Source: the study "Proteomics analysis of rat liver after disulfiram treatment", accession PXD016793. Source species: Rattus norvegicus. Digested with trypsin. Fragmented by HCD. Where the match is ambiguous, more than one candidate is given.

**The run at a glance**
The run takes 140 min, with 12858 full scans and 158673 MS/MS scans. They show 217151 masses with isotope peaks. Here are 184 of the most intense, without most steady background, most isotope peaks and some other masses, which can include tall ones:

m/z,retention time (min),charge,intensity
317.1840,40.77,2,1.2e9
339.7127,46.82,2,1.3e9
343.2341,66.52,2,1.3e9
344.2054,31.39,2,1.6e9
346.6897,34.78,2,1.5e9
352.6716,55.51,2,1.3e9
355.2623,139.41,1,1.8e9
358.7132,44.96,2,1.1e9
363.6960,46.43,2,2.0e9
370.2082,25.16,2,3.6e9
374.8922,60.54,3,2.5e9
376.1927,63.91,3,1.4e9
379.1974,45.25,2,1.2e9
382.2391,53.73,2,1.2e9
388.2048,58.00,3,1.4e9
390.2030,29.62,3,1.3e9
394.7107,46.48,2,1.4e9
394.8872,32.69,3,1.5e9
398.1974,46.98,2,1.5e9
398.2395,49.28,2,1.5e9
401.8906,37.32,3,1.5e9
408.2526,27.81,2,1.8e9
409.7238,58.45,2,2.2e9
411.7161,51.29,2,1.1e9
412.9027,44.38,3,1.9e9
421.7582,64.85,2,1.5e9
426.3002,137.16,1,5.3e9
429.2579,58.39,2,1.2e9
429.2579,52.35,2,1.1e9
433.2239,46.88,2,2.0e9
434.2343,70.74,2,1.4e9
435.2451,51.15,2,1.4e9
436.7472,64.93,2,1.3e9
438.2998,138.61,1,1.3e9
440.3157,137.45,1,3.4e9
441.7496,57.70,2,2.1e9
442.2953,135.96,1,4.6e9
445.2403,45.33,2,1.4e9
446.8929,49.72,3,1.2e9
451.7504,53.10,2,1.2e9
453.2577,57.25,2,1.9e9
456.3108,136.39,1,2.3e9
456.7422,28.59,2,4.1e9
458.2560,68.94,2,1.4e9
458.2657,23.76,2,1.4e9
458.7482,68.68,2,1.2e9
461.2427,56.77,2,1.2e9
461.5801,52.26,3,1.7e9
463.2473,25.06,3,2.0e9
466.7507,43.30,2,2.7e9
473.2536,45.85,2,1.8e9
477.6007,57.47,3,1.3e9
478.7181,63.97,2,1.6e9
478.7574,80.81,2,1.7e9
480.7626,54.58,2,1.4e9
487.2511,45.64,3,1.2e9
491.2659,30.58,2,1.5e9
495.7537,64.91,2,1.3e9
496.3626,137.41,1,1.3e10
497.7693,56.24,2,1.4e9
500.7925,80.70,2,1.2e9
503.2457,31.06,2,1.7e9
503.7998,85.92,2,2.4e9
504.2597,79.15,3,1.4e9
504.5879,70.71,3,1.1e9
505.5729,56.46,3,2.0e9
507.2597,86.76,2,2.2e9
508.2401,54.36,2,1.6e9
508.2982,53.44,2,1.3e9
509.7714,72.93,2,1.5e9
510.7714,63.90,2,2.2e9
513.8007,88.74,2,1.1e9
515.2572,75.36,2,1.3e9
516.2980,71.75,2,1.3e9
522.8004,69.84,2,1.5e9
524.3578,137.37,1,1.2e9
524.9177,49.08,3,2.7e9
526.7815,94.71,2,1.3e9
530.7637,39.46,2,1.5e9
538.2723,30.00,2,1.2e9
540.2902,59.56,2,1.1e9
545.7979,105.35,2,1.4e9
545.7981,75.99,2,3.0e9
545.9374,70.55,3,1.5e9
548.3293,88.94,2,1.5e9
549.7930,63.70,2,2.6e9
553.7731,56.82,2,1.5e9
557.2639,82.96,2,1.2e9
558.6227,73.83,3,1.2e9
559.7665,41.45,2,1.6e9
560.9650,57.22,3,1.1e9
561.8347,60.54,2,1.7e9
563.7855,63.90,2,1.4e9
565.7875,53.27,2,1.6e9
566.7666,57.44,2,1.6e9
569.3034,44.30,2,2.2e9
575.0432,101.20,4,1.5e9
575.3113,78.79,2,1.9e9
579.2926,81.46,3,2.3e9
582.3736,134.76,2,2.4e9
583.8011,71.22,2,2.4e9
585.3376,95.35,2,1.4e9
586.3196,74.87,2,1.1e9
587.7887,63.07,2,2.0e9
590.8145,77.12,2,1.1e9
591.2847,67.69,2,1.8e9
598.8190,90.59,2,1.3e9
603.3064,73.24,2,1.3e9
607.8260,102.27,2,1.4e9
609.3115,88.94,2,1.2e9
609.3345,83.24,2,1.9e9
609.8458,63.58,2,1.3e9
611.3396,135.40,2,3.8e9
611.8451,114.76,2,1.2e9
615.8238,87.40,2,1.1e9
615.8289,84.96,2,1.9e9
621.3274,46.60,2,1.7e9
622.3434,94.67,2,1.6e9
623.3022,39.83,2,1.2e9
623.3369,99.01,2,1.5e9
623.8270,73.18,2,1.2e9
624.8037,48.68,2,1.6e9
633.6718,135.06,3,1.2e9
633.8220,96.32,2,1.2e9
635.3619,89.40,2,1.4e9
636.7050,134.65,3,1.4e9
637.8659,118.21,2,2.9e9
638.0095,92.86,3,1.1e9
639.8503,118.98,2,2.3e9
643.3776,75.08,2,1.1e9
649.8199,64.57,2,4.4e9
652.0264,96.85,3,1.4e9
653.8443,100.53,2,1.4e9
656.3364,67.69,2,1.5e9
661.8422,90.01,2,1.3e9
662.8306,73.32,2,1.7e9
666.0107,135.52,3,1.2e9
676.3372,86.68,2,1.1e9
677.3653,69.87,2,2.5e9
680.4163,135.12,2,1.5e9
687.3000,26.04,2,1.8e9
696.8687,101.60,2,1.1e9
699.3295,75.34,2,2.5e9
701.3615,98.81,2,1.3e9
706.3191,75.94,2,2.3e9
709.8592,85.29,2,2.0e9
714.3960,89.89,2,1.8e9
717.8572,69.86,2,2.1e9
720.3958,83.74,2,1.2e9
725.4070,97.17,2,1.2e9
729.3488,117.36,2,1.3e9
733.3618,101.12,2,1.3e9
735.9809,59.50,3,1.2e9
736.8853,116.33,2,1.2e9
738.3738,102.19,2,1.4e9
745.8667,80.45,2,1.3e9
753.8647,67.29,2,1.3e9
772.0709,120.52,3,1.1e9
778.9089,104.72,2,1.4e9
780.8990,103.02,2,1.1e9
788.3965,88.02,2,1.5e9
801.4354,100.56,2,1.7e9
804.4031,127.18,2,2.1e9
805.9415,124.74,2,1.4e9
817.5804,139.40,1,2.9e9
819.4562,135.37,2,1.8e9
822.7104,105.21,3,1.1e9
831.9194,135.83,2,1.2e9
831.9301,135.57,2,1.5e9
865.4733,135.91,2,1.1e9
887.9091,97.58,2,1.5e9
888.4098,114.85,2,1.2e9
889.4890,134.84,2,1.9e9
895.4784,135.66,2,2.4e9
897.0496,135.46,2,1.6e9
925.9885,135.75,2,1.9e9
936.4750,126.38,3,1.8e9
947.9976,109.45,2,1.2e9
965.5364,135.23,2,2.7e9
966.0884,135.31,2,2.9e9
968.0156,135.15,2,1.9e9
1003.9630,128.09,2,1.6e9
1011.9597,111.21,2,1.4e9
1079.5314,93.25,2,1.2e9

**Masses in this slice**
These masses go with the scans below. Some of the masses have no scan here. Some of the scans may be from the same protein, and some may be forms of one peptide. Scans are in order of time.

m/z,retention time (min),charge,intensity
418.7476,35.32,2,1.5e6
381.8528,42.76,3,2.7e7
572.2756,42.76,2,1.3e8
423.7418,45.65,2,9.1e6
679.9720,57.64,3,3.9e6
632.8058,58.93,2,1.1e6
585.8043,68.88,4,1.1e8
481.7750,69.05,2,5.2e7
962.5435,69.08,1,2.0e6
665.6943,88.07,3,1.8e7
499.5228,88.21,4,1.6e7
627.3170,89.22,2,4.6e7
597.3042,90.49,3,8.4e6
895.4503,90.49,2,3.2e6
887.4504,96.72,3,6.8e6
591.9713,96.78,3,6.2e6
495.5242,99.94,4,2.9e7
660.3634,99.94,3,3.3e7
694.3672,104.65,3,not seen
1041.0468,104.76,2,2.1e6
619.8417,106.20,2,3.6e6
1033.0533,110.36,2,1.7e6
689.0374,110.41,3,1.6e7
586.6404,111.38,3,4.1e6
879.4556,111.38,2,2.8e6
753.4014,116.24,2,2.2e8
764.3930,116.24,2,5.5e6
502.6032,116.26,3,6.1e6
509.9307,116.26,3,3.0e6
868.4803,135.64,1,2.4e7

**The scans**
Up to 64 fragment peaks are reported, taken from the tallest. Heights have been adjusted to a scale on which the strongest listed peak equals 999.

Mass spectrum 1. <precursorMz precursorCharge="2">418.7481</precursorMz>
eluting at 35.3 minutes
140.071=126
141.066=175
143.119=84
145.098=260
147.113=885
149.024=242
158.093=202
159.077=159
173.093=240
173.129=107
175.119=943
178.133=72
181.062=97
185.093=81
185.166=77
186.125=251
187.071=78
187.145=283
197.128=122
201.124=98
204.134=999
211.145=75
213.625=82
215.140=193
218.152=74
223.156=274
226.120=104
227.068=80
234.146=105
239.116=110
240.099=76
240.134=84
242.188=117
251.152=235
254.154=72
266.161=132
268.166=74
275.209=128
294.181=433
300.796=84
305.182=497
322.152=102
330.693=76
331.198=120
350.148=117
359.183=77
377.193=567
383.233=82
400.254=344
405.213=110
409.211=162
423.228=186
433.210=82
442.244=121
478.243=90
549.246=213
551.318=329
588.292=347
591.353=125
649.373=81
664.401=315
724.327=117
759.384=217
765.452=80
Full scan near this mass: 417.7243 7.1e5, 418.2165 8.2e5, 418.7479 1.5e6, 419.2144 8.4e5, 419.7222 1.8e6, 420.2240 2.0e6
Assignment: ATLKEFK [99%]
Source protein: Serine hydroxymethyltransferase (Shmt1, Q6TXG7)
Identified fragments: 145.098 [a2] | 147.113 [y1] | 173.093 [b2] | 268.166 [b3-H2O] | 294.181 [y2] | 383.233 [y6++] | 405.213 [y3-H2O] | 423.228 [y3] | 551.318 [y4] | 664.401 [y5] | 765.452 [y6]

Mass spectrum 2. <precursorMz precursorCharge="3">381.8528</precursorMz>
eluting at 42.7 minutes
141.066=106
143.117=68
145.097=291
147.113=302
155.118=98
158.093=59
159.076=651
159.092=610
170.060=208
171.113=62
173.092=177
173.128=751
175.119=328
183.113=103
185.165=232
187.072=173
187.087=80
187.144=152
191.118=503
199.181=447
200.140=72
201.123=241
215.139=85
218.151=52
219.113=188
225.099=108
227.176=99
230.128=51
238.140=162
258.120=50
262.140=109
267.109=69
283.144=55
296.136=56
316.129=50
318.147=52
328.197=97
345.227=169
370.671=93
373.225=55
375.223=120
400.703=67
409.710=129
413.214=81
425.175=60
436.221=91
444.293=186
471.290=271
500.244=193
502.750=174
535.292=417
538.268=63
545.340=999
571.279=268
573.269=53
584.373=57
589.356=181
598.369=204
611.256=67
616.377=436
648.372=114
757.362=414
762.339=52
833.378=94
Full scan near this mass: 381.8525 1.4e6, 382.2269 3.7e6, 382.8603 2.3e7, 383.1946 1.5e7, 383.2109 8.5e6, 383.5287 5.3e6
Assignment: DATVWASHEK [99%]
Source protein: Serine hydroxymethyltransferase (Shmt1, Q6TXG7)
Identified fragments: 147.113 [y1] | 159.076 [a2] | 159.092 [imm. W] | 187.072 [b2] | 296.136 [internal ASH] | 370.671 [y6-NH3++] | 413.214 [y3] | 425.175 [internal ASHE] | 500.244 [y4] | 571.279 [y5] | 573.269 [b5] | 757.362 [y6]

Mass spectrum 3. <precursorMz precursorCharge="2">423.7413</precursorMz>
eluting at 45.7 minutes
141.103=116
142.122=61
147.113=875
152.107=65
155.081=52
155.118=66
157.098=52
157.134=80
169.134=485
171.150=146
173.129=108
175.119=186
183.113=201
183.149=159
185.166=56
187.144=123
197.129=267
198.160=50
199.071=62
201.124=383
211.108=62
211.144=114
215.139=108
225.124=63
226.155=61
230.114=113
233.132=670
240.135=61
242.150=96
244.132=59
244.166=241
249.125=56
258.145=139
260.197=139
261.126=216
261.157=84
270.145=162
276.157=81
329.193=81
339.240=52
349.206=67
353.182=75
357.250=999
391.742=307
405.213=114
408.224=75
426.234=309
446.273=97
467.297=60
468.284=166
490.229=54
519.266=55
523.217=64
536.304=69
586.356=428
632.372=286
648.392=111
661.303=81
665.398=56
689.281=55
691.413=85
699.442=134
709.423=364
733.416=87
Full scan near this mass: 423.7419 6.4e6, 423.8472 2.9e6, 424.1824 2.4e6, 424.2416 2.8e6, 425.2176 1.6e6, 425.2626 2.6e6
Assignment: M[Oxidation]LTQPLK [99%]
Source protein: Serine hydroxymethyltransferase (Shmt1, Q6TXG7)
Identified fragments: 147.113 [y1] | 197.129 [b2-CH4SO] | 233.132 [a2] | 260.197 [y2] | 261.126 [b2] | 339.240 [y3-H2O] | 357.250 [y3] | 391.742 [p-CH4SO++] | 426.234 [b4-CH4SO] | 467.297 [y4-H2O] | 468.284 [y4-NH3] | 490.229 [b4] | 586.356 [y5] | 699.442 [y6]

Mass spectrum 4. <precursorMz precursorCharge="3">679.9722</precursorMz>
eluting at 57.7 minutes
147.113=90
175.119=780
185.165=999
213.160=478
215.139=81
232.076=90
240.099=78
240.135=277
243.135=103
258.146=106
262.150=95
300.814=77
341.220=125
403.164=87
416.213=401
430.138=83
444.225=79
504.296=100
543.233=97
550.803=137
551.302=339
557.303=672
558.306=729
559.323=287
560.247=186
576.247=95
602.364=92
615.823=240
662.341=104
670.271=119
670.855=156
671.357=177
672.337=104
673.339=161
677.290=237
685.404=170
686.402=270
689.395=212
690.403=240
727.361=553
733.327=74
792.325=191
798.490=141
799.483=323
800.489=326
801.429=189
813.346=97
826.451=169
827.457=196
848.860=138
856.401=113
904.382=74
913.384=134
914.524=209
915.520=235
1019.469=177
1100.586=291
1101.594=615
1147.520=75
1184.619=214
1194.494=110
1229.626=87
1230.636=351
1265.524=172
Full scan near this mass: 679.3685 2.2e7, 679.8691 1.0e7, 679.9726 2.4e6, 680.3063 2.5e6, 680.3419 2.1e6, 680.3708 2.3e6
Assignment: VLEAC[Carbamidomethyl]SIAC[Carbamidomethyl]NKN[Deamidated]TC[Carbamidomethyl]PGDK [95%]
Source protein: Serine hydroxymethyltransferase (Shmt1, Q6TXG7)
Identified fragments: 147.113 [y1] | 185.165 [a2] | 213.160 [b2] | 416.213 [y4] | 430.138 [internal C[Carbamidomethyl]PGD] | 576.247 [y5] | 677.290 [y6] | 733.327 [y13++] | 792.325 [y7] | 813.346 [y14++] | 848.860 [y15++] | 904.382 [y16-H2O++] | 913.384 [y16++] | 1194.494 [y10] | 1265.524 [y11]

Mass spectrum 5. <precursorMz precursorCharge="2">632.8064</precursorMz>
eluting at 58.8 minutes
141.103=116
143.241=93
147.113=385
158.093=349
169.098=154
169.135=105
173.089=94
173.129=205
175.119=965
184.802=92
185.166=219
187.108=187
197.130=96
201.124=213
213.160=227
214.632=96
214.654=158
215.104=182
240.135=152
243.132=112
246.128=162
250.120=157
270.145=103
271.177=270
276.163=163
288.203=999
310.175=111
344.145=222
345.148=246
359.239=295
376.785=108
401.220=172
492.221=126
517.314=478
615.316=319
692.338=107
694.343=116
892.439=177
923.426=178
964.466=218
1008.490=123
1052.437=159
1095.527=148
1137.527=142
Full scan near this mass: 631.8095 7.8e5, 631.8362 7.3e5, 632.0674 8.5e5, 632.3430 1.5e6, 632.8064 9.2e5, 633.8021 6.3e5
Compared with scan 4, the neutral mass is about 773.30 Da lighter. The peaks in common include that scan's b2 and y1. Shifted by that mass: that scan's y11 to 492.221 (y4 here).
Assignment: VLEAC[Carbamidomethyl]SIAC[Carbamidomethyl]NK [65%] or none of these [35%]
Source protein: Serine hydroxymethyltransferase (Shmt1, Q6TXG7), if the peptide is right
Identified fragments: 147.113 [y1] | 185.166 [a2] | 213.160 [b2] | 492.221 [y4] | 692.338 [y6] | 923.426 [y8] | 1052.437 [y9]

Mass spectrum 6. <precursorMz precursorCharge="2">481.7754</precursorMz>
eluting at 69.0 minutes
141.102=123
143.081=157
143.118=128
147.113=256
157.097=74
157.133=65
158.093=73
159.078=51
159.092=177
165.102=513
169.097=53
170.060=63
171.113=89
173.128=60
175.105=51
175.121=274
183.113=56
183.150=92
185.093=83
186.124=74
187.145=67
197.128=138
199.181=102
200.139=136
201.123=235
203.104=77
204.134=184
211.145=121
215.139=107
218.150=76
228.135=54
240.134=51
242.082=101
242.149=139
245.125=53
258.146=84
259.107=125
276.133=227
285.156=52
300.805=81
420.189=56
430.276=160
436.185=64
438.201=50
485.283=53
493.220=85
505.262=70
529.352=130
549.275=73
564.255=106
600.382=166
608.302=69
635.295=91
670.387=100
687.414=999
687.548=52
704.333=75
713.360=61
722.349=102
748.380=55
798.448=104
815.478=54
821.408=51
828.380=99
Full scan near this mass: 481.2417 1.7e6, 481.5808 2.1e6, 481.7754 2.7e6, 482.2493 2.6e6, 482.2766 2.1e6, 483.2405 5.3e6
Assignment: FQSAVAALR [99%]
Source protein: Serine hydroxymethyltransferase (Shmt1, Q6TXG7)
Identified fragments: 158.093 [y1-NH3] | 175.121 [y1] | 240.134 [internal SAV-H2O] | 242.149 [internal AVA] | 258.146 [internal SAV] | 259.107 [b2-NH3] | 276.133 [b2] | 430.276 [y4] | 529.352 [y5] | 600.382 [y6] | 670.387 [y7-NH3] | 687.414 [y7] | 798.448 [y8-NH3] | 815.478 [y8]

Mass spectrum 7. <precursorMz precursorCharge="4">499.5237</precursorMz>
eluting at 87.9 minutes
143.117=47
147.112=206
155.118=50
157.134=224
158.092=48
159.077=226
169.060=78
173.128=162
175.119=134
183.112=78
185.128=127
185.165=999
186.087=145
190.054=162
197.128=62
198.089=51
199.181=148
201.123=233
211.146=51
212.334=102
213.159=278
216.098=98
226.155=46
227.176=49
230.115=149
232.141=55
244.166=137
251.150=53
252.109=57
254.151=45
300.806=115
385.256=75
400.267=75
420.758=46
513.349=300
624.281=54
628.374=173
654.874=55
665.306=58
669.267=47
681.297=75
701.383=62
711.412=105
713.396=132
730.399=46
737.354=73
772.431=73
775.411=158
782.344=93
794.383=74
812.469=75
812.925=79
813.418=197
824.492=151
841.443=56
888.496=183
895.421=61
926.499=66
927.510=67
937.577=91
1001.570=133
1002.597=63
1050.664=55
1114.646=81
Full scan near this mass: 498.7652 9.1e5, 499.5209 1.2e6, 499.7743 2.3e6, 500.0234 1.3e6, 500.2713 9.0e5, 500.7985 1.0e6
Assignment: IVTGGSDNHLILM[Oxidation]DLRPK [99%]
Source protein: Serine hydroxymethyltransferase (Shmt1, Q6TXG7)
Identified fragments: 147.112 [y1] | 185.165 [a2] | 198.089 [internal TGG-H2O] | 213.159 [b2] | 216.098 [internal TGG] | 226.155 [y2-H2O] | 244.166 [y2] | 400.267 [y3] | 513.349 [y4] | 628.374 [y5] | 711.412 [y6-CH4SO] | 775.411 [y6] | 812.925 [y14++] | 824.492 [y7-CH4SO] | 841.443 [y15++] | 888.496 [y7] | 937.577 [y8-CH4SO] | 1001.570 [y8] | 1050.664 [y9-CH4SO]

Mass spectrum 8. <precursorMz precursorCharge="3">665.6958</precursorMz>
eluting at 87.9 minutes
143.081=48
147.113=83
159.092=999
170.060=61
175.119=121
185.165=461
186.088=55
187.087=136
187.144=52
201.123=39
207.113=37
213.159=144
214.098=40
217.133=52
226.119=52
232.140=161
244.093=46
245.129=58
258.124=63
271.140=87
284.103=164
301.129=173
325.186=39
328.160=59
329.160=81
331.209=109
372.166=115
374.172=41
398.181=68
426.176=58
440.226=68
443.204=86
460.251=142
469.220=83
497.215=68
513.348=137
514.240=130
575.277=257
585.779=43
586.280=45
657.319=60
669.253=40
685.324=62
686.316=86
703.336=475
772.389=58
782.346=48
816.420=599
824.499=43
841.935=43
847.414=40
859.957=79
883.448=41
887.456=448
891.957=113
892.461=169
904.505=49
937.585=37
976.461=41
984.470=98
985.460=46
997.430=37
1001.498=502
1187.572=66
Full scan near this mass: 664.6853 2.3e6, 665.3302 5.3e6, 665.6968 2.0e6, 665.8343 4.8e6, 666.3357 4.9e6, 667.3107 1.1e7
The same neutral mass as scan 7, at another charge and at about the same time. Shared peaks include scan 7's b2, y1 and y4.
Assignment: IVTGGSDNHLILM[Oxidation]DLRPK [60%] or none of these [40%]
Source protein: Serine hydroxymethyltransferase (Shmt1, Q6TXG7), if the peptide is right
Identified fragments: 147.113 [y1] | 185.165 [a2] | 213.159 [b2] | 513.348 [y4] | 824.499 [y7-CH4SO] | 859.957 [y16-CH4SO++] | 883.448 [y16-NH3++] | 891.957 [y16++] | 892.461 [y16++ 13C] | 937.585 [y8-CH4SO]

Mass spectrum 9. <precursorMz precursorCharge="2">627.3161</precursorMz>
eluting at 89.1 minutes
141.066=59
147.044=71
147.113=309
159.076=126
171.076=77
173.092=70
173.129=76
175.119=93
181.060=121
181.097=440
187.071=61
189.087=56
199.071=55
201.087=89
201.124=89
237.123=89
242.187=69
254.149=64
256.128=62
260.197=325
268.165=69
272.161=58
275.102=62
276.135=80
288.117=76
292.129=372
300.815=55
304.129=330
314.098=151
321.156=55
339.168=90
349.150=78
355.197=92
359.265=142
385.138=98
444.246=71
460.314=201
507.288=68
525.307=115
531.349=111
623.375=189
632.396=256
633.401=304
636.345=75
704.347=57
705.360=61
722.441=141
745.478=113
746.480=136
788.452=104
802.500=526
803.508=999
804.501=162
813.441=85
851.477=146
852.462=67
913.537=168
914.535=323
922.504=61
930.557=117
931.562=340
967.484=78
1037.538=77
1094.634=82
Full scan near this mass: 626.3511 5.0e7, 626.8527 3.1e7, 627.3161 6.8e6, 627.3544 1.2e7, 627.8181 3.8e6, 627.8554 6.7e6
Assignment: ESDAEVYSIIK [99%]
Source protein: Serine hydroxymethyltransferase (Shmt1, Q6TXG7)
Identified fragments: 147.113 [y1] | 189.087 [a2] | 199.071 [b2-H2O] | 242.187 [y2-H2O] | 260.197 [y2] | 314.098 [b3-H2O] | 385.138 [b4-H2O] | 460.314 [y4] | 623.375 [y5] | 722.441 [y6] | 851.477 [y7] | 1037.538 [y9]
Likely co-fragmented peptide: GTYQGLTATVLK/2 at m/z 626.35, with 159.076 [b2] | 359.265 [y3] | 531.349 [y5] | 632.396 [y6] | 745.478 [y7] | 802.500 [y8] | 930.557 [y9]

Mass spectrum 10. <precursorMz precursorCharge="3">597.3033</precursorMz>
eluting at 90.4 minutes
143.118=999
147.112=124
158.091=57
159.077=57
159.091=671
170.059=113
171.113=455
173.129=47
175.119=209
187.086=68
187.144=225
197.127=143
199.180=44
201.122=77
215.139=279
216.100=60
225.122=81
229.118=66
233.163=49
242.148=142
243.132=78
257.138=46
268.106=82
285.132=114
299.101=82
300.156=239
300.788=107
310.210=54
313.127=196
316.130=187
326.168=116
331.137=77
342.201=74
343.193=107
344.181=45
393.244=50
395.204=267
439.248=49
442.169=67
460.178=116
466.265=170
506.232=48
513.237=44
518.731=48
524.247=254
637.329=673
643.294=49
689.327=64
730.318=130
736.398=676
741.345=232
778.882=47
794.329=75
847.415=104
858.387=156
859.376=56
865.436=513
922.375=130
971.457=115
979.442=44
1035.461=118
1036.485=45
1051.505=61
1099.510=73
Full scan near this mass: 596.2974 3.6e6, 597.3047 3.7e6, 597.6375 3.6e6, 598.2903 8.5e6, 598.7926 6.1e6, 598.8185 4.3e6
Assignment: GIELTLQIQSHM[Oxidation]TM[Oxidation]R [99%]
Source protein: Serine hydroxymethyltransferase (Shmt1, Q6TXG7)
Identified fragments: 143.118 [a2] | 158.091 [y1-NH3] | 171.113 [b2] | 175.119 [y1] | 300.156 [b3] | 326.168 [internal ELT-H2O] | 344.181 [internal ELT] | 643.294 [y5-CH4SO] | 689.327 [y11++] | 794.329 [y6] | 858.387 [y7-CH4SO] | 922.375 [y7] | 1035.461 [y8]

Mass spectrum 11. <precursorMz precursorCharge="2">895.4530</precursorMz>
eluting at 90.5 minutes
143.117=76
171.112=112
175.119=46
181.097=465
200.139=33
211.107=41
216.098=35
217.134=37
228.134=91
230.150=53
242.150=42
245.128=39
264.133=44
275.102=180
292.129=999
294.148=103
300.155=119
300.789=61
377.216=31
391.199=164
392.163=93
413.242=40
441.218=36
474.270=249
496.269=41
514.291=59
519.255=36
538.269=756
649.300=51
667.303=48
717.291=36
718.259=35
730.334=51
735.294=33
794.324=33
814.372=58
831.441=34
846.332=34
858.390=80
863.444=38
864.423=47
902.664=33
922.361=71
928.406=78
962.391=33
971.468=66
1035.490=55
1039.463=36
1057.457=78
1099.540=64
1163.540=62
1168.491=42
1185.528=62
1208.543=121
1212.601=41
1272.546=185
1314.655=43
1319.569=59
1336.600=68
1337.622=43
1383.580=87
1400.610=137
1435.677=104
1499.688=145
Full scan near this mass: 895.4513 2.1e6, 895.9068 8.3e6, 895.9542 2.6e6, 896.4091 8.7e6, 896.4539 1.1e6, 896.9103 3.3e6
The same neutral mass as scan 10, in a different charge state and at about the same time. Recurring here: that scan's b2, b3, y1 and y6.
Assignment: GIELTLQIQSHM[Oxidation]TM[Oxidation]R [90%]
Source protein: Serine hydroxymethyltransferase (Shmt1, Q6TXG7)
Identified fragments: 143.117 [a2] | 171.112 [b2] | 175.119 [y1] | 300.155 [b3] | 413.242 [b4] | 496.269 [b5-H2O] | 514.291 [b5] | 730.334 [y6-CH4SO] | 794.324 [y6] | 858.390 [y7-CH4SO] | 1035.490 [y8] | 1099.540 [y9-CH4SO] | 1163.540 [y9]
Likely co-fragmented peptide: YQVQSQENFEPFM[Oxidation]K/2 at m/z 895.91, with 292.129 [b2] | 294.148 [y2] | 391.199 [b3] | 441.218 [y3] | 519.255 [b4] | 538.269 [y4] | 1185.528 [y9] | 1499.688 [y12]

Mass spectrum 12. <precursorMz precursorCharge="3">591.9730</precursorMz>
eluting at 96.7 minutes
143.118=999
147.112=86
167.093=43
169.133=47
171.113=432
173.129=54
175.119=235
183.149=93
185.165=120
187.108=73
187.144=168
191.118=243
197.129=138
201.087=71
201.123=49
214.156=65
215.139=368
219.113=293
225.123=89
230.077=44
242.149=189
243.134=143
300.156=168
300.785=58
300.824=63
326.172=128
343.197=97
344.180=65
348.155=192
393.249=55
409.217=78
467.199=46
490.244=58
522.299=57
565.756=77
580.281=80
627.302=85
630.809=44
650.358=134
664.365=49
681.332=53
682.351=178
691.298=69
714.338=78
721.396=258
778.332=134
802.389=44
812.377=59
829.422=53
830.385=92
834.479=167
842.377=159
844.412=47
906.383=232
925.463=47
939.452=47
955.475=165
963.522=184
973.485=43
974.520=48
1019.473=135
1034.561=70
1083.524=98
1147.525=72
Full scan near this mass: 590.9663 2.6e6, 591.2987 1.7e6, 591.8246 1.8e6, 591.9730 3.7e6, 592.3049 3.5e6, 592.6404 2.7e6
Relative to scan 10, the neutral mass is about 15.99 Da lighter. The peaks in common include scan 10's b2, b3 and y1. Shifted by that mass, divided by the ion's charge: that scan's y6 to 778.332, y7 to 906.383, y8 to 1019.473, y11++ to 681.332.
Assignment: GIELTLQIQSHM[Oxidation]TMR [50%] or GIELTLQIQSHMTM[Oxidation]R [45%]
Same sequence; the site is what is uncertain.
Source protein: Serine hydroxymethyltransferase (Shmt1, Q6TXG7)
Identified fragments, assuming the first: 143.118 [a2] | 171.113 [b2] | 175.119 [y1] | 300.156 [b3] | 326.172 [internal ELT-H2O] | 343.197 [internal TLQ] | 344.180 [internal ELT] | 490.244 [y4-CH4SO] | 565.756 [y9-NH3++] | 627.302 [y5-CH4SO] | 630.809 [y10++] | 681.332 [y11++] | 691.298 [y5] | 778.332 [y6] | 802.389 [y13++] | 906.383 [y7] | 955.475 [y8-CH4SO] | 1019.473 [y8] | 1083.524 [y9-CH4SO] | 1147.525 [y9]
Likely co-fragmented peptide: FAELAQIYAR/2 at m/z 591.32, with 219.113 [b2] | 348.155 [b3] | 409.217 [y3] | 522.299 [y4] | 650.358 [y5] | 721.396 [y6] | 834.479 [y7] | 963.522 [y8] | 1034.561 [y9]

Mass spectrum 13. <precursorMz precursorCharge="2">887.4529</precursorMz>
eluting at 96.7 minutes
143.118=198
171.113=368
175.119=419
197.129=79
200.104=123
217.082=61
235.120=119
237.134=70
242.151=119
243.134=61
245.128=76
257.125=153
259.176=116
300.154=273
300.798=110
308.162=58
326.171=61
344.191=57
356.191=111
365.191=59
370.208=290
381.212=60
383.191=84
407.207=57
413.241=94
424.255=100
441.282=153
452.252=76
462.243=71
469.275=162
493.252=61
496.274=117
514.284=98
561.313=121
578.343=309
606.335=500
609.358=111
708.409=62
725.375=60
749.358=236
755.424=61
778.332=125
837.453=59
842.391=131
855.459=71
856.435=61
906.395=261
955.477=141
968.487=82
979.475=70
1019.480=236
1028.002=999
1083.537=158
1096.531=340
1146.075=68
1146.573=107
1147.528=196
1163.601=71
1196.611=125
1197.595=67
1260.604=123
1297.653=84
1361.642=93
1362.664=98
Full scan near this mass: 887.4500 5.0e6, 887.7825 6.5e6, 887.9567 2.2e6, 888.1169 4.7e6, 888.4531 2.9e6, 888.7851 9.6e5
Against scan 10, the neutral mass is about 16.00 Da lighter. Shared peaks include scan 10's b2, b3 and y1. Shifted by that mass: that scan's y6 to 778.332, y7 to 906.395, y8 to 1019.480.
Assignment: GIELTLQIQSHM[Oxidation]TMR [95%]
Source protein: Serine hydroxymethyltransferase (Shmt1, Q6TXG7)
Identified fragments: 143.118 [a2] | 171.113 [b2] | 175.119 [y1] | 300.154 [b3] | 370.208 [internal QIQ] | 407.207 [y3] | 413.241 [b4] | 496.274 [b5-H2O] | 514.284 [b5] | 609.358 [b6-H2O] | 755.424 [b7] | 778.332 [y6] | 842.391 [y7-CH4SO] | 906.395 [y7] | 955.477 [y8-CH4SO] | 1019.480 [y8] | 1083.537 [y9-CH4SO] | 1147.528 [y9] | 1196.611 [y10-CH4SO] | 1260.604 [y10] | 1361.642 [y11]

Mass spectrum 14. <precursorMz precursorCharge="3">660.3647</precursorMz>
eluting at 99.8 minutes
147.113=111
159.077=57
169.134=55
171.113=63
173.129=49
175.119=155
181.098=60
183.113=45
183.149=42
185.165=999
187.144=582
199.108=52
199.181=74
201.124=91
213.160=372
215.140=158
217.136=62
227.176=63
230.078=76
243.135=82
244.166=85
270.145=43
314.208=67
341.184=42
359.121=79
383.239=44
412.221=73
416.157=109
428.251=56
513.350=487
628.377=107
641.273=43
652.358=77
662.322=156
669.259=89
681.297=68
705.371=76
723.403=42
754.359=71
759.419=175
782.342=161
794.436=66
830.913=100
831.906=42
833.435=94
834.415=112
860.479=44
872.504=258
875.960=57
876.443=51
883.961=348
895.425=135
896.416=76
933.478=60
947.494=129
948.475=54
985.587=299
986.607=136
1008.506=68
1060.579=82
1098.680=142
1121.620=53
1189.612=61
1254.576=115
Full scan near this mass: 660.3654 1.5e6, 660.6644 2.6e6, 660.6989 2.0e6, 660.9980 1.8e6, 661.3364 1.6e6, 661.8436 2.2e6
Relative to scan 7, the neutral mass is about 15.99 Da lighter. Recurring here: scan 7's b2, y1, y2, y4 and y5. Shifted by that mass, divided by the ion's charge: that scan's y6 to 759.419, y7 to 872.504, y8 to 985.587, y15++ to 833.435.
Assignment: IVTGGSDNHLILMDLRPK [99%]
Source protein: Serine hydroxymethyltransferase (Shmt1, Q6TXG7)
Identified fragments: 147.113 [y1] | 159.077 [internal TG] | 173.129 [internal VT-CO] | 183.113 [internal VT-H2O] | 185.165 [a2] | 199.181 [internal LI-CO] | 201.124 [internal VT] | 213.160 [b2] | 227.176 [internal LI] | 230.078 [internal DN] | 244.166 [y2] | 314.208 [b3] | 383.239 [y3-NH3] | 428.251 [b5] | 513.350 [y4] | 628.377 [y5] | 759.419 [y6] | 833.435 [y15++] | 872.504 [y7] | 883.961 [y16++] | 985.587 [y8] | 1098.680 [y9]

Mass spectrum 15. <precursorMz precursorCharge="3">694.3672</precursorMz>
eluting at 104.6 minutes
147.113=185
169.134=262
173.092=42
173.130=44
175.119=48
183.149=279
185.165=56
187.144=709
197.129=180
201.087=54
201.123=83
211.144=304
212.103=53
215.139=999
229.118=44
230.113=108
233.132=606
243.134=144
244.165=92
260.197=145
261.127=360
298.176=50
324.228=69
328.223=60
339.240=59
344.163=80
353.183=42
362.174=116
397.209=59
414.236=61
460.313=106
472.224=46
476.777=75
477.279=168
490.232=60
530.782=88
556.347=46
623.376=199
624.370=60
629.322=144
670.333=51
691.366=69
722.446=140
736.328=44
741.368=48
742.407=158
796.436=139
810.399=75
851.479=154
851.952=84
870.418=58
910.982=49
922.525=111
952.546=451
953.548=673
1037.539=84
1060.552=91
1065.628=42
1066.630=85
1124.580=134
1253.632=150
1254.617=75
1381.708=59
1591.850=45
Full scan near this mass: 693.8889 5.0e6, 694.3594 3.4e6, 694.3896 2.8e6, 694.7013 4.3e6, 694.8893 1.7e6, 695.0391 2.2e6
Relative to scan 3, the neutral mass is about 1234.61 Da heavier. Recurring here: scan 3's b2, b4, y1 and y2. Shifted by that mass: scan 3's y3 to 1591.850 (y14 here).
Assignment: M[Oxidation]LTQPLKESDAEVYSIIK [99%]
Source protein: Serine hydroxymethyltransferase (Shmt1, Q6TXG7)
Identified fragments: 147.113 [y1] | 173.092 [internal AE-CO] | 173.130 [internal SI-CO] | 183.149 [internal PL-CO] | 187.144 [y3++] | 197.129 [b2-CH4SO] | 201.087 [internal AE] | 201.123 [internal SI] | 211.144 [internal PL] | 212.103 [internal TQ-H2O] | 215.139 [internal LT] | 229.118 [internal EV] | 230.113 [internal TQ] | 233.132 [a2] | 260.197 [y2] | 261.127 [b2] | 298.176 [b3-CH4SO] | 339.240 [internal PLK] | 344.163 [b3-H2O] | 362.174 [b3] | 460.313 [y4] | 472.224 [b4-H2O] | 490.232 [b4] | 623.376 [y5] | 691.366 [y12++] | 722.446 [y6] | 796.436 [y14++] | 851.479 [y7] | 851.952 [y15-NH3++] | 910.982 [y16++] | 922.525 [y8] | 1037.539 [y9] | 1124.580 [y10] | 1253.632 [y11] | 1381.708 [y12] | 1591.850 [y14]

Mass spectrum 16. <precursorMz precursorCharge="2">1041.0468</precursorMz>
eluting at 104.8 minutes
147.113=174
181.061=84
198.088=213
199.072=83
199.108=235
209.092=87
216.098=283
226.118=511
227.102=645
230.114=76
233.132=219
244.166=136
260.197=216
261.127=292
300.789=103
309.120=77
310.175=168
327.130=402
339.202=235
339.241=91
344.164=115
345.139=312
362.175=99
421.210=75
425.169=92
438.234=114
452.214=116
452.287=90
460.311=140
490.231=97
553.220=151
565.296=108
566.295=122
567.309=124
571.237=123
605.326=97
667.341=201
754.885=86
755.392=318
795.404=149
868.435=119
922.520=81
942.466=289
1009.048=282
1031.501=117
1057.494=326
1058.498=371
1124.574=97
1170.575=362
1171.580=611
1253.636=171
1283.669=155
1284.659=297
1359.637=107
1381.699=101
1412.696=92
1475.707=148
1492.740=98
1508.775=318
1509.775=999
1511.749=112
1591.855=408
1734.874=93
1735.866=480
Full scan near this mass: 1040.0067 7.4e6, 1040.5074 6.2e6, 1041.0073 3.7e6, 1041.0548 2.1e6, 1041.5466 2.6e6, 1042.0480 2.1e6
The same neutral mass as scan 15, at another charge and at about the same time. Shared peaks include that scan's y1, y2, y4, y8, y10, y11, y12 and y14.
Assignment: M[Oxidation]LTQPLKESDAEVYSIIK [99%]
Source protein: Serine hydroxymethyltransferase (Shmt1, Q6TXG7)
Identified fragments: 147.113 [y1] | 233.132 [a2] | 260.197 [y2] | 261.127 [b2] | 344.164 [b3-H2O] | 362.175 [b3] | 460.311 [y4] | 490.231 [b4] | 922.520 [y8] | 1009.048 [p-CH4SO++] | 1124.574 [y10] | 1253.636 [y11] | 1359.637 [b12] | 1381.699 [y12] | 1591.855 [y14]
Likely co-fragmented peptide: QSEPEPQILDFQTQQYK/2 at m/z 1040.01, with 216.098 [b2] | 310.175 [y2] | 345.139 [b3] | 438.234 [y3] | 566.295 [y4] | 571.237 [b5] | 667.341 [y5] | 942.466 [y7] | 1057.494 [y8] | 1170.575 [y9] | 1508.775 [y12] | 1734.874 [y14]

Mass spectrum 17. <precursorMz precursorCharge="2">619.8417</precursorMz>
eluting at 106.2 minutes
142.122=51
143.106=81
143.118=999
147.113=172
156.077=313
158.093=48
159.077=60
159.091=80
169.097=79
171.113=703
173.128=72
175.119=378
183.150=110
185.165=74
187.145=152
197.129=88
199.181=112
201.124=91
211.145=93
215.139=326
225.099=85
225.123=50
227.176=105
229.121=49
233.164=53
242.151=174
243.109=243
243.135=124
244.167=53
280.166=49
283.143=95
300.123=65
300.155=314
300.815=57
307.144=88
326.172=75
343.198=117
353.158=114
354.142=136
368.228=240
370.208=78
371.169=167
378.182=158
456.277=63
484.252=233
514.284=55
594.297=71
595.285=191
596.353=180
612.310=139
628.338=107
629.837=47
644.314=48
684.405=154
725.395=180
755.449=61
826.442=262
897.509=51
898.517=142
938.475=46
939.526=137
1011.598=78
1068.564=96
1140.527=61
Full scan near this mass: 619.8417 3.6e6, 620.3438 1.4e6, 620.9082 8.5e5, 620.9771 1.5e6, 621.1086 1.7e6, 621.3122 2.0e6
Against scan 13, this peptide measures about 535.22 Da lighter. Shared peaks include that scan's b2, b3 and b5. Shifted by that mass: that scan's y6 to 243.109 (y2 here), y7 to 371.169 (y3 here), y8 to 484.252 (y4 here), y9 to 612.310 (y5 here), y10 to 725.395 (y6 here).
Assignment: GIELTLQIQSH [99%]
Source protein: Serine hydroxymethyltransferase (Shmt1, Q6TXG7)
Identified fragments: 143.118 [a2] | 156.077 [y1] | 171.113 [b2] | 187.145 [internal LT-CO] | 197.129 [internal LT-H2O] | 215.139 [internal LT] | 225.099 [y2-H2O] | 225.123 [internal IE-H2O] | 242.151 [internal LQ] | 243.109 [y2] | 243.135 [internal IE] | 300.155 [b3] | 343.198 [internal TLQ] | 353.158 [y3-H2O] | 354.142 [y3-NH3] | 370.208 [internal QIQ] | 371.169 [y3] | 484.252 [y4] | 514.284 [b5] | 594.297 [y5-H2O] | 595.285 [y5-NH3] | 612.310 [y5] | 725.395 [y6] | 826.442 [y7] | 939.526 [y8] | 1068.564 [y9]

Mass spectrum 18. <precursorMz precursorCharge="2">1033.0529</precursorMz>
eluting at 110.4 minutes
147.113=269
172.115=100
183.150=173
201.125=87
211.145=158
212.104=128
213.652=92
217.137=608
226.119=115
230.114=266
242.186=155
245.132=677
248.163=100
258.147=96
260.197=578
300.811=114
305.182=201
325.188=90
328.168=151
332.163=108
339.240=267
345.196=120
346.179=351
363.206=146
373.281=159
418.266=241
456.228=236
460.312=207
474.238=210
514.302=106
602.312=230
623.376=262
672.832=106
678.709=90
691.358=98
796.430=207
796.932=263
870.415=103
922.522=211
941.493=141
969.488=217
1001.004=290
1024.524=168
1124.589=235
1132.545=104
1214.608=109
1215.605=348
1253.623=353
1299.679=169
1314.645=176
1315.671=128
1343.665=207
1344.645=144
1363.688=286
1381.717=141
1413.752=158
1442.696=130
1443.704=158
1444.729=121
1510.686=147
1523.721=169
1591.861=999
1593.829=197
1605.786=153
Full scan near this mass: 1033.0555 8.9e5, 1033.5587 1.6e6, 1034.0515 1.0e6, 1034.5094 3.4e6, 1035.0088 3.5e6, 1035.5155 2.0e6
Against scan 16, the neutral mass is about 15.99 Da lighter. Shared peaks include that scan's y1, y2, y4, y8, y10, y11, y12 and y14. Shifted by that mass: scan 16's b2 to 245.132, b3 to 346.179, b4 to 474.238, b12 to 1343.665.
Assignment: MLTQPLKESDAEVYSIIK [99%]
Source protein: Serine hydroxymethyltransferase (Shmt1, Q6TXG7)
Identified fragments: 147.113 [y1] | 183.150 [internal PL-CO] | 201.125 [internal SI] | 211.145 [internal PL] | 212.104 [internal TQ-H2O] | 217.137 [a2] | 226.119 [internal QP] | 230.114 [internal TQ] | 242.186 [y2-H2O] | 245.132 [b2] | 258.147 [internal KE] | 260.197 [y2] | 328.168 [b3-H2O] | 339.240 [internal PLK] | 346.179 [b3] | 373.281 [y3] | 456.228 [b4-H2O] | 460.312 [y4] | 474.238 [b4] | 623.376 [y5] | 691.358 [y12++] | 796.430 [y14++] | 796.932 [y14++ 13C] | 922.522 [y8] | 1024.524 [p-NH3++] | 1124.589 [y10] | 1214.608 [b11] | 1253.623 [y11] | 1343.665 [b12] | 1381.717 [y12] | 1591.861 [y14] | 1605.786 [b14]

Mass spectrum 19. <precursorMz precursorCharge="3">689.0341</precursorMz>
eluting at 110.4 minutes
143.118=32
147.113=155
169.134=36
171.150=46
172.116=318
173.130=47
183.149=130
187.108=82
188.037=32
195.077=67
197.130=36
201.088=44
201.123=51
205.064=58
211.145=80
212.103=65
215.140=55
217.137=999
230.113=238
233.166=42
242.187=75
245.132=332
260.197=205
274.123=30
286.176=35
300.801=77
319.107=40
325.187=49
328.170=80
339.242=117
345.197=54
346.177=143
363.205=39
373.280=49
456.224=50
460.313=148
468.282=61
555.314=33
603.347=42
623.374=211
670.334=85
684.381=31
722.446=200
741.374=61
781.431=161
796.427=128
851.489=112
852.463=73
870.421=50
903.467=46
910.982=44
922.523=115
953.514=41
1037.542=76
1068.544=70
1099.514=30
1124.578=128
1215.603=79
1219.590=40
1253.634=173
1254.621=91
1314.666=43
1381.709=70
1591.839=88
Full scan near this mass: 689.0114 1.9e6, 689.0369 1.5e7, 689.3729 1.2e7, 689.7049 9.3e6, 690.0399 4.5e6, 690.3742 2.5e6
The same neutral mass as scan 18, at another charge and at about the same time. Recurring here: that scan's y4, y5, y8, y10, y11, y12, y14 and y14++.
Assignment: MLTQPLKESDAEVYSIIK [99%]
Source protein: Serine hydroxymethyltransferase (Shmt1, Q6TXG7)
Identified fragments: 147.113 [y1] | 183.149 [internal PL-CO] | 197.130 [internal LT-H2O] | 201.088 [internal AE] | 201.123 [internal SI] | 211.145 [internal PL] | 212.103 [internal TQ-H2O] | 215.140 [internal LT] | 217.137 [a2] | 230.113 [internal TQ] | 242.187 [y2-H2O] | 245.132 [b2] | 260.197 [y2] | 328.170 [b3-H2O] | 346.177 [b3] | 373.280 [y3] | 456.224 [b4-H2O] | 460.313 [y4] | 468.282 [internal PLKE] | 555.314 [internal PLKES] | 623.374 [y5] | 684.381 [b6] | 722.446 [y6] | 796.427 [y14++] | 851.489 [y7] | 903.467 [b16++] | 910.982 [y16++] | 922.523 [y8] | 1037.542 [y9] | 1124.578 [y10] | 1253.634 [y11] | 1381.709 [y12] | 1591.839 [y14]

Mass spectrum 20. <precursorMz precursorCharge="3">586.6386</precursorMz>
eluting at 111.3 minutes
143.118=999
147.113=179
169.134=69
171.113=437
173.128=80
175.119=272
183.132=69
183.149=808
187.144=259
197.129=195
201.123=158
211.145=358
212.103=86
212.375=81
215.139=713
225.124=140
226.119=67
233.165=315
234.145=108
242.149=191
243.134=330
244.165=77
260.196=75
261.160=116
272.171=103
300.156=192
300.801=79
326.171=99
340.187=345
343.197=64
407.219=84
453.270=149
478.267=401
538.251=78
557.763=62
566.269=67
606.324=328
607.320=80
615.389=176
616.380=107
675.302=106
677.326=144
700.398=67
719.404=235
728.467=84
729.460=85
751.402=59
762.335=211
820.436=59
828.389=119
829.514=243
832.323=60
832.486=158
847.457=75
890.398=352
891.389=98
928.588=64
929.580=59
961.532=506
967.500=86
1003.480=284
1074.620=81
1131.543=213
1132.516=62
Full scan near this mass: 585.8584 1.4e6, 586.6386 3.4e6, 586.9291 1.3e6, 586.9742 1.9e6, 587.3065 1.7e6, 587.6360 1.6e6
Against scan 13, this peptide measures about 16.00 Da lighter. Recurring here: scan 13's b2, b3 and y1. Moved by the same mass: that scan's y6 to 762.335, y7 to 890.398, y8 to 1003.480, y9 to 1131.543.
Assignment: GIELTLQIQSHMTMR [99%]
Source protein: Serine hydroxymethyltransferase (Shmt1, Q6TXG7)
Identified fragments: 143.118 [a2] | 171.113 [b2] | 175.119 [y1] | 300.156 [b3] | 343.197 [internal TLQ] | 538.251 [y4] | 557.763 [y9-NH3++] | 566.269 [y9++] | 675.302 [y5] | 762.335 [y6] | 890.398 [y7] | 1003.480 [y8] | 1131.543 [y9]

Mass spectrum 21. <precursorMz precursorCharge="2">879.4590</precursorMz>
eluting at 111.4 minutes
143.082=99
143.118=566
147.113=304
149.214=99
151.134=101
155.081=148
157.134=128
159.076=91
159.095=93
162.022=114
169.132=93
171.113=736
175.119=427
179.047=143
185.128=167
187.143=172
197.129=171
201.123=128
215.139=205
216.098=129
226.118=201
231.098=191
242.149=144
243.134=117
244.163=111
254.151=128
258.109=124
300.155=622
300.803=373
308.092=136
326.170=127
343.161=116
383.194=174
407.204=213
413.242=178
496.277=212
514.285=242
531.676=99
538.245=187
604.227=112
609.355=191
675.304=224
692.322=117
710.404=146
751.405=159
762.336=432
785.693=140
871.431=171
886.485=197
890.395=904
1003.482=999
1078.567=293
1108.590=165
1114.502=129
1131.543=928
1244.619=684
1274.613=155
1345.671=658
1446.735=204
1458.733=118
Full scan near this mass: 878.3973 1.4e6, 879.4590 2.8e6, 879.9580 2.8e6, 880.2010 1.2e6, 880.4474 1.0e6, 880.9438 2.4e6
The same neutral mass as scan 20, in a different charge state and at about the same time. Recurring here: that scan's b3, y1, y4, y5, y6, y7, y8 and y9.
Assignment: GIELTLQIQSHMTMR [99%]
Source protein: Serine hydroxymethyltransferase (Shmt1, Q6TXG7)
Identified fragments: 143.118 [a2] | 171.113 [b2] | 175.119 [y1] | 187.143 [internal LT-CO] | 197.129 [internal LT-H2O] | 215.139 [internal LT] | 216.098 [internal QS] | 242.149 [internal LQ] | 243.134 [internal IE] | 300.155 [b3] | 407.204 [y3] | 413.242 [b4] | 496.277 [b5-H2O] | 514.285 [b5] | 538.245 [y4] | 609.355 [b6-H2O] | 675.304 [y5] | 762.336 [y6] | 890.395 [y7] | 1003.482 [y8] | 1114.502 [y9-NH3] | 1131.543 [y9] | 1244.619 [y10] | 1345.671 [y11] | 1458.733 [y12]

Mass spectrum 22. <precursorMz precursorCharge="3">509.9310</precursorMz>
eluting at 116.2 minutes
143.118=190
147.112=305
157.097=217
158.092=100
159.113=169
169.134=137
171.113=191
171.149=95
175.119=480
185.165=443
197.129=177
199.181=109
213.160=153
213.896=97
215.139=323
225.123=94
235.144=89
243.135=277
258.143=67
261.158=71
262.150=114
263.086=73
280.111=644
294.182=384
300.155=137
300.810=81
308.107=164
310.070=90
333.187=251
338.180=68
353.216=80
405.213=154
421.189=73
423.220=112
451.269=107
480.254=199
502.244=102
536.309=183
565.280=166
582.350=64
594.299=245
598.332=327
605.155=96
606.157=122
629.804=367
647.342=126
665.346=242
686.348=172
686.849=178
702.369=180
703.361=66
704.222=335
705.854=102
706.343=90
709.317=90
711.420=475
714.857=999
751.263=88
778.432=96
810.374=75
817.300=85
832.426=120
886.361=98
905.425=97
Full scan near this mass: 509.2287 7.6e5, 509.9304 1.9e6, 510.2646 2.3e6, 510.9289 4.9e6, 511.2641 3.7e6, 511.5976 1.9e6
Assignment: VGLELIASENFASR, carrying a sodium ion in place of a proton (+21.982 Da) at an undetermined site [90%]
Source protein: Serine hydroxymethyltransferase (Shmt1, Q6TXG7)
Identified fragments: 157.097 [b2] | 158.092 [y1-NH3] | 175.119 [y1] | 262.150 [y2] | 300.155 [internal GLE] | 333.187 [y3] | 480.254 [y4] | 565.280 [y10++] | 594.299 [y5] | 629.804 [y11++] | 686.348 [y12++] | 686.849 [y12++ 13C] | 705.854 [y13-H2O++] | 706.343 [y13-NH3++] | 714.857 [y13++] | 886.361 [y8-NH3]

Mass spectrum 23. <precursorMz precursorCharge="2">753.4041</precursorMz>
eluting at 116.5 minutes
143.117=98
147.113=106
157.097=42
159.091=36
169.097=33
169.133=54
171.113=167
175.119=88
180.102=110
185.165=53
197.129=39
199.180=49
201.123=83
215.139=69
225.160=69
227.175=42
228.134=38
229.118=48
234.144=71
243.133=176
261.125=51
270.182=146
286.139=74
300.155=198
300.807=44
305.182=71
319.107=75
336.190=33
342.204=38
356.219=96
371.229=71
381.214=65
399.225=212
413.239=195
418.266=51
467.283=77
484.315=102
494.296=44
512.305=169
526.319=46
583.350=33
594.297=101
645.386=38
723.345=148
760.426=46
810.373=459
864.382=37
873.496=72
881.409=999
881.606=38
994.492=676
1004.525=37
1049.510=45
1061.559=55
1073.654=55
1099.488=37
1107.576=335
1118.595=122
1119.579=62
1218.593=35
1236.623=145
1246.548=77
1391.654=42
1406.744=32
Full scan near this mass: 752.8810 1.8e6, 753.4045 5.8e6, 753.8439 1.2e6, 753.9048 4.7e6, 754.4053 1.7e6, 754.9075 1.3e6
Against scan 22, the neutral mass is about 21.98 Da lighter. Shared peaks include scan 22's b2, y1 and y5.
Assignment: VGLELIASENFASR [99%]
Source protein: Serine hydroxymethyltransferase (Shmt1, Q6TXG7)
Identified fragments: 143.117 [internal GL-CO] | 157.097 [b2] | 171.113 [internal GL] | 175.119 [y1] | 199.180 [internal LI-CO] | 215.139 [internal LE-CO] | 227.175 [internal LI] | 243.133 [internal LE] | 270.182 [b3] | 300.155 [internal GLE] | 356.219 [internal LEL] | 371.229 [a4] | 381.214 [b4-H2O] | 399.225 [b4] | 413.239 [internal GLEL] | 484.315 [a5] | 494.296 [b5-H2O] | 512.305 [b5] | 594.297 [y5] | 723.345 [y6] | 810.373 [y7] | 864.382 [y8-NH3] | 881.409 [y8] | 994.492 [y9] | 1107.576 [y10] | 1218.593 [y11-H2O] | 1236.623 [y11] | 1406.744 [y13]

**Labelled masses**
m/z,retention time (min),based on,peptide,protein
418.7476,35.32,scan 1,ATLKEFK,Shmt1
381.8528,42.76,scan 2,DATVWASHEK,Shmt1
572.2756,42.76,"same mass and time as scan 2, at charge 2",DATVWASHEK,Shmt1
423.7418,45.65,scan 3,M[Oxidation]LTQPLK,Shmt1
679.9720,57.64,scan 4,VLEAC[Carbamidomethyl]SIAC[Carbamidomethyl]NKN[Deamidated]TC[Carbamidomethyl]PGDK,Shmt1
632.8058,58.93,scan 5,VLEAC[Carbamidomethyl]SIAC[Carbamidomethyl]NK (uncertain),"Shmt1, if the peptide is right"
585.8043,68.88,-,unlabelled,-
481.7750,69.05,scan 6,FQSAVAALR,Shmt1
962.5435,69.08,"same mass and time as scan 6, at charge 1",FQSAVAALR,Shmt1
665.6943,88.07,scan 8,IVTGGSDNHLILM[Oxidation]DLRPK (uncertain),"Shmt1, if the peptide is right"
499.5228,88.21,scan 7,IVTGGSDNHLILM[Oxidation]DLRPK,Shmt1
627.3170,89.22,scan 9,ESDAEVYSIIK,Shmt1
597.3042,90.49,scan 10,GIELTLQIQSHM[Oxidation]TM[Oxidation]R,Shmt1
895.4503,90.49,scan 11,GIELTLQIQSHM[Oxidation]TM[Oxidation]R,Shmt1
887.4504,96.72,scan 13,GIELTLQIQSHM[Oxidation]TMR,Shmt1
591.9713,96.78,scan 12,GIELTLQIQSHM[Oxidation]TMR (site uncertain),Shmt1
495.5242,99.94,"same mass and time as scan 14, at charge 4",IVTGGSDNHLILMDLRPK,Shmt1
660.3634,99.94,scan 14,IVTGGSDNHLILMDLRPK,Shmt1
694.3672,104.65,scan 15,M[Oxidation]LTQPLKESDAEVYSIIK,Shmt1
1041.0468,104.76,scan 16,M[Oxidation]LTQPLKESDAEVYSIIK,Shmt1
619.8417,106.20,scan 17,GIELTLQIQSH,Shmt1
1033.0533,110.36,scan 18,MLTQPLKESDAEVYSIIK,Shmt1
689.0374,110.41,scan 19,MLTQPLKESDAEVYSIIK,Shmt1
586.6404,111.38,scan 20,GIELTLQIQSHMTMR,Shmt1
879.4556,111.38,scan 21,GIELTLQIQSHMTMR,Shmt1
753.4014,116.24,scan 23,VGLELIASENFASR,Shmt1
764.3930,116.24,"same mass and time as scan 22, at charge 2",VGLELIASENFASR + a sodium ion in place of a proton (+21.982 Da) (site open),Shmt1
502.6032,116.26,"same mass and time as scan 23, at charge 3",VGLELIASENFASR,Shmt1
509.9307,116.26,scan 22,VGLELIASENFASR with a sodium ion in place of a proton (+21.982 Da); the site is not settled,Shmt1
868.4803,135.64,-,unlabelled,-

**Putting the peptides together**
- Scans 1, 2, 3, 4, 6, 7, 9, 10, 11, 12, 13, 14, 15, 16, 17, 18, 19, 20, 21, 22 and 23: 11 peptides of Serine hydroxymethyltransferase (Shmt1, Q6TXG7). These scans cover residues 208-235, 243-256, 546-563, 573-590, 625-646 and 655-663 of its 681 residues. Scans 5 and 8 may belong here too.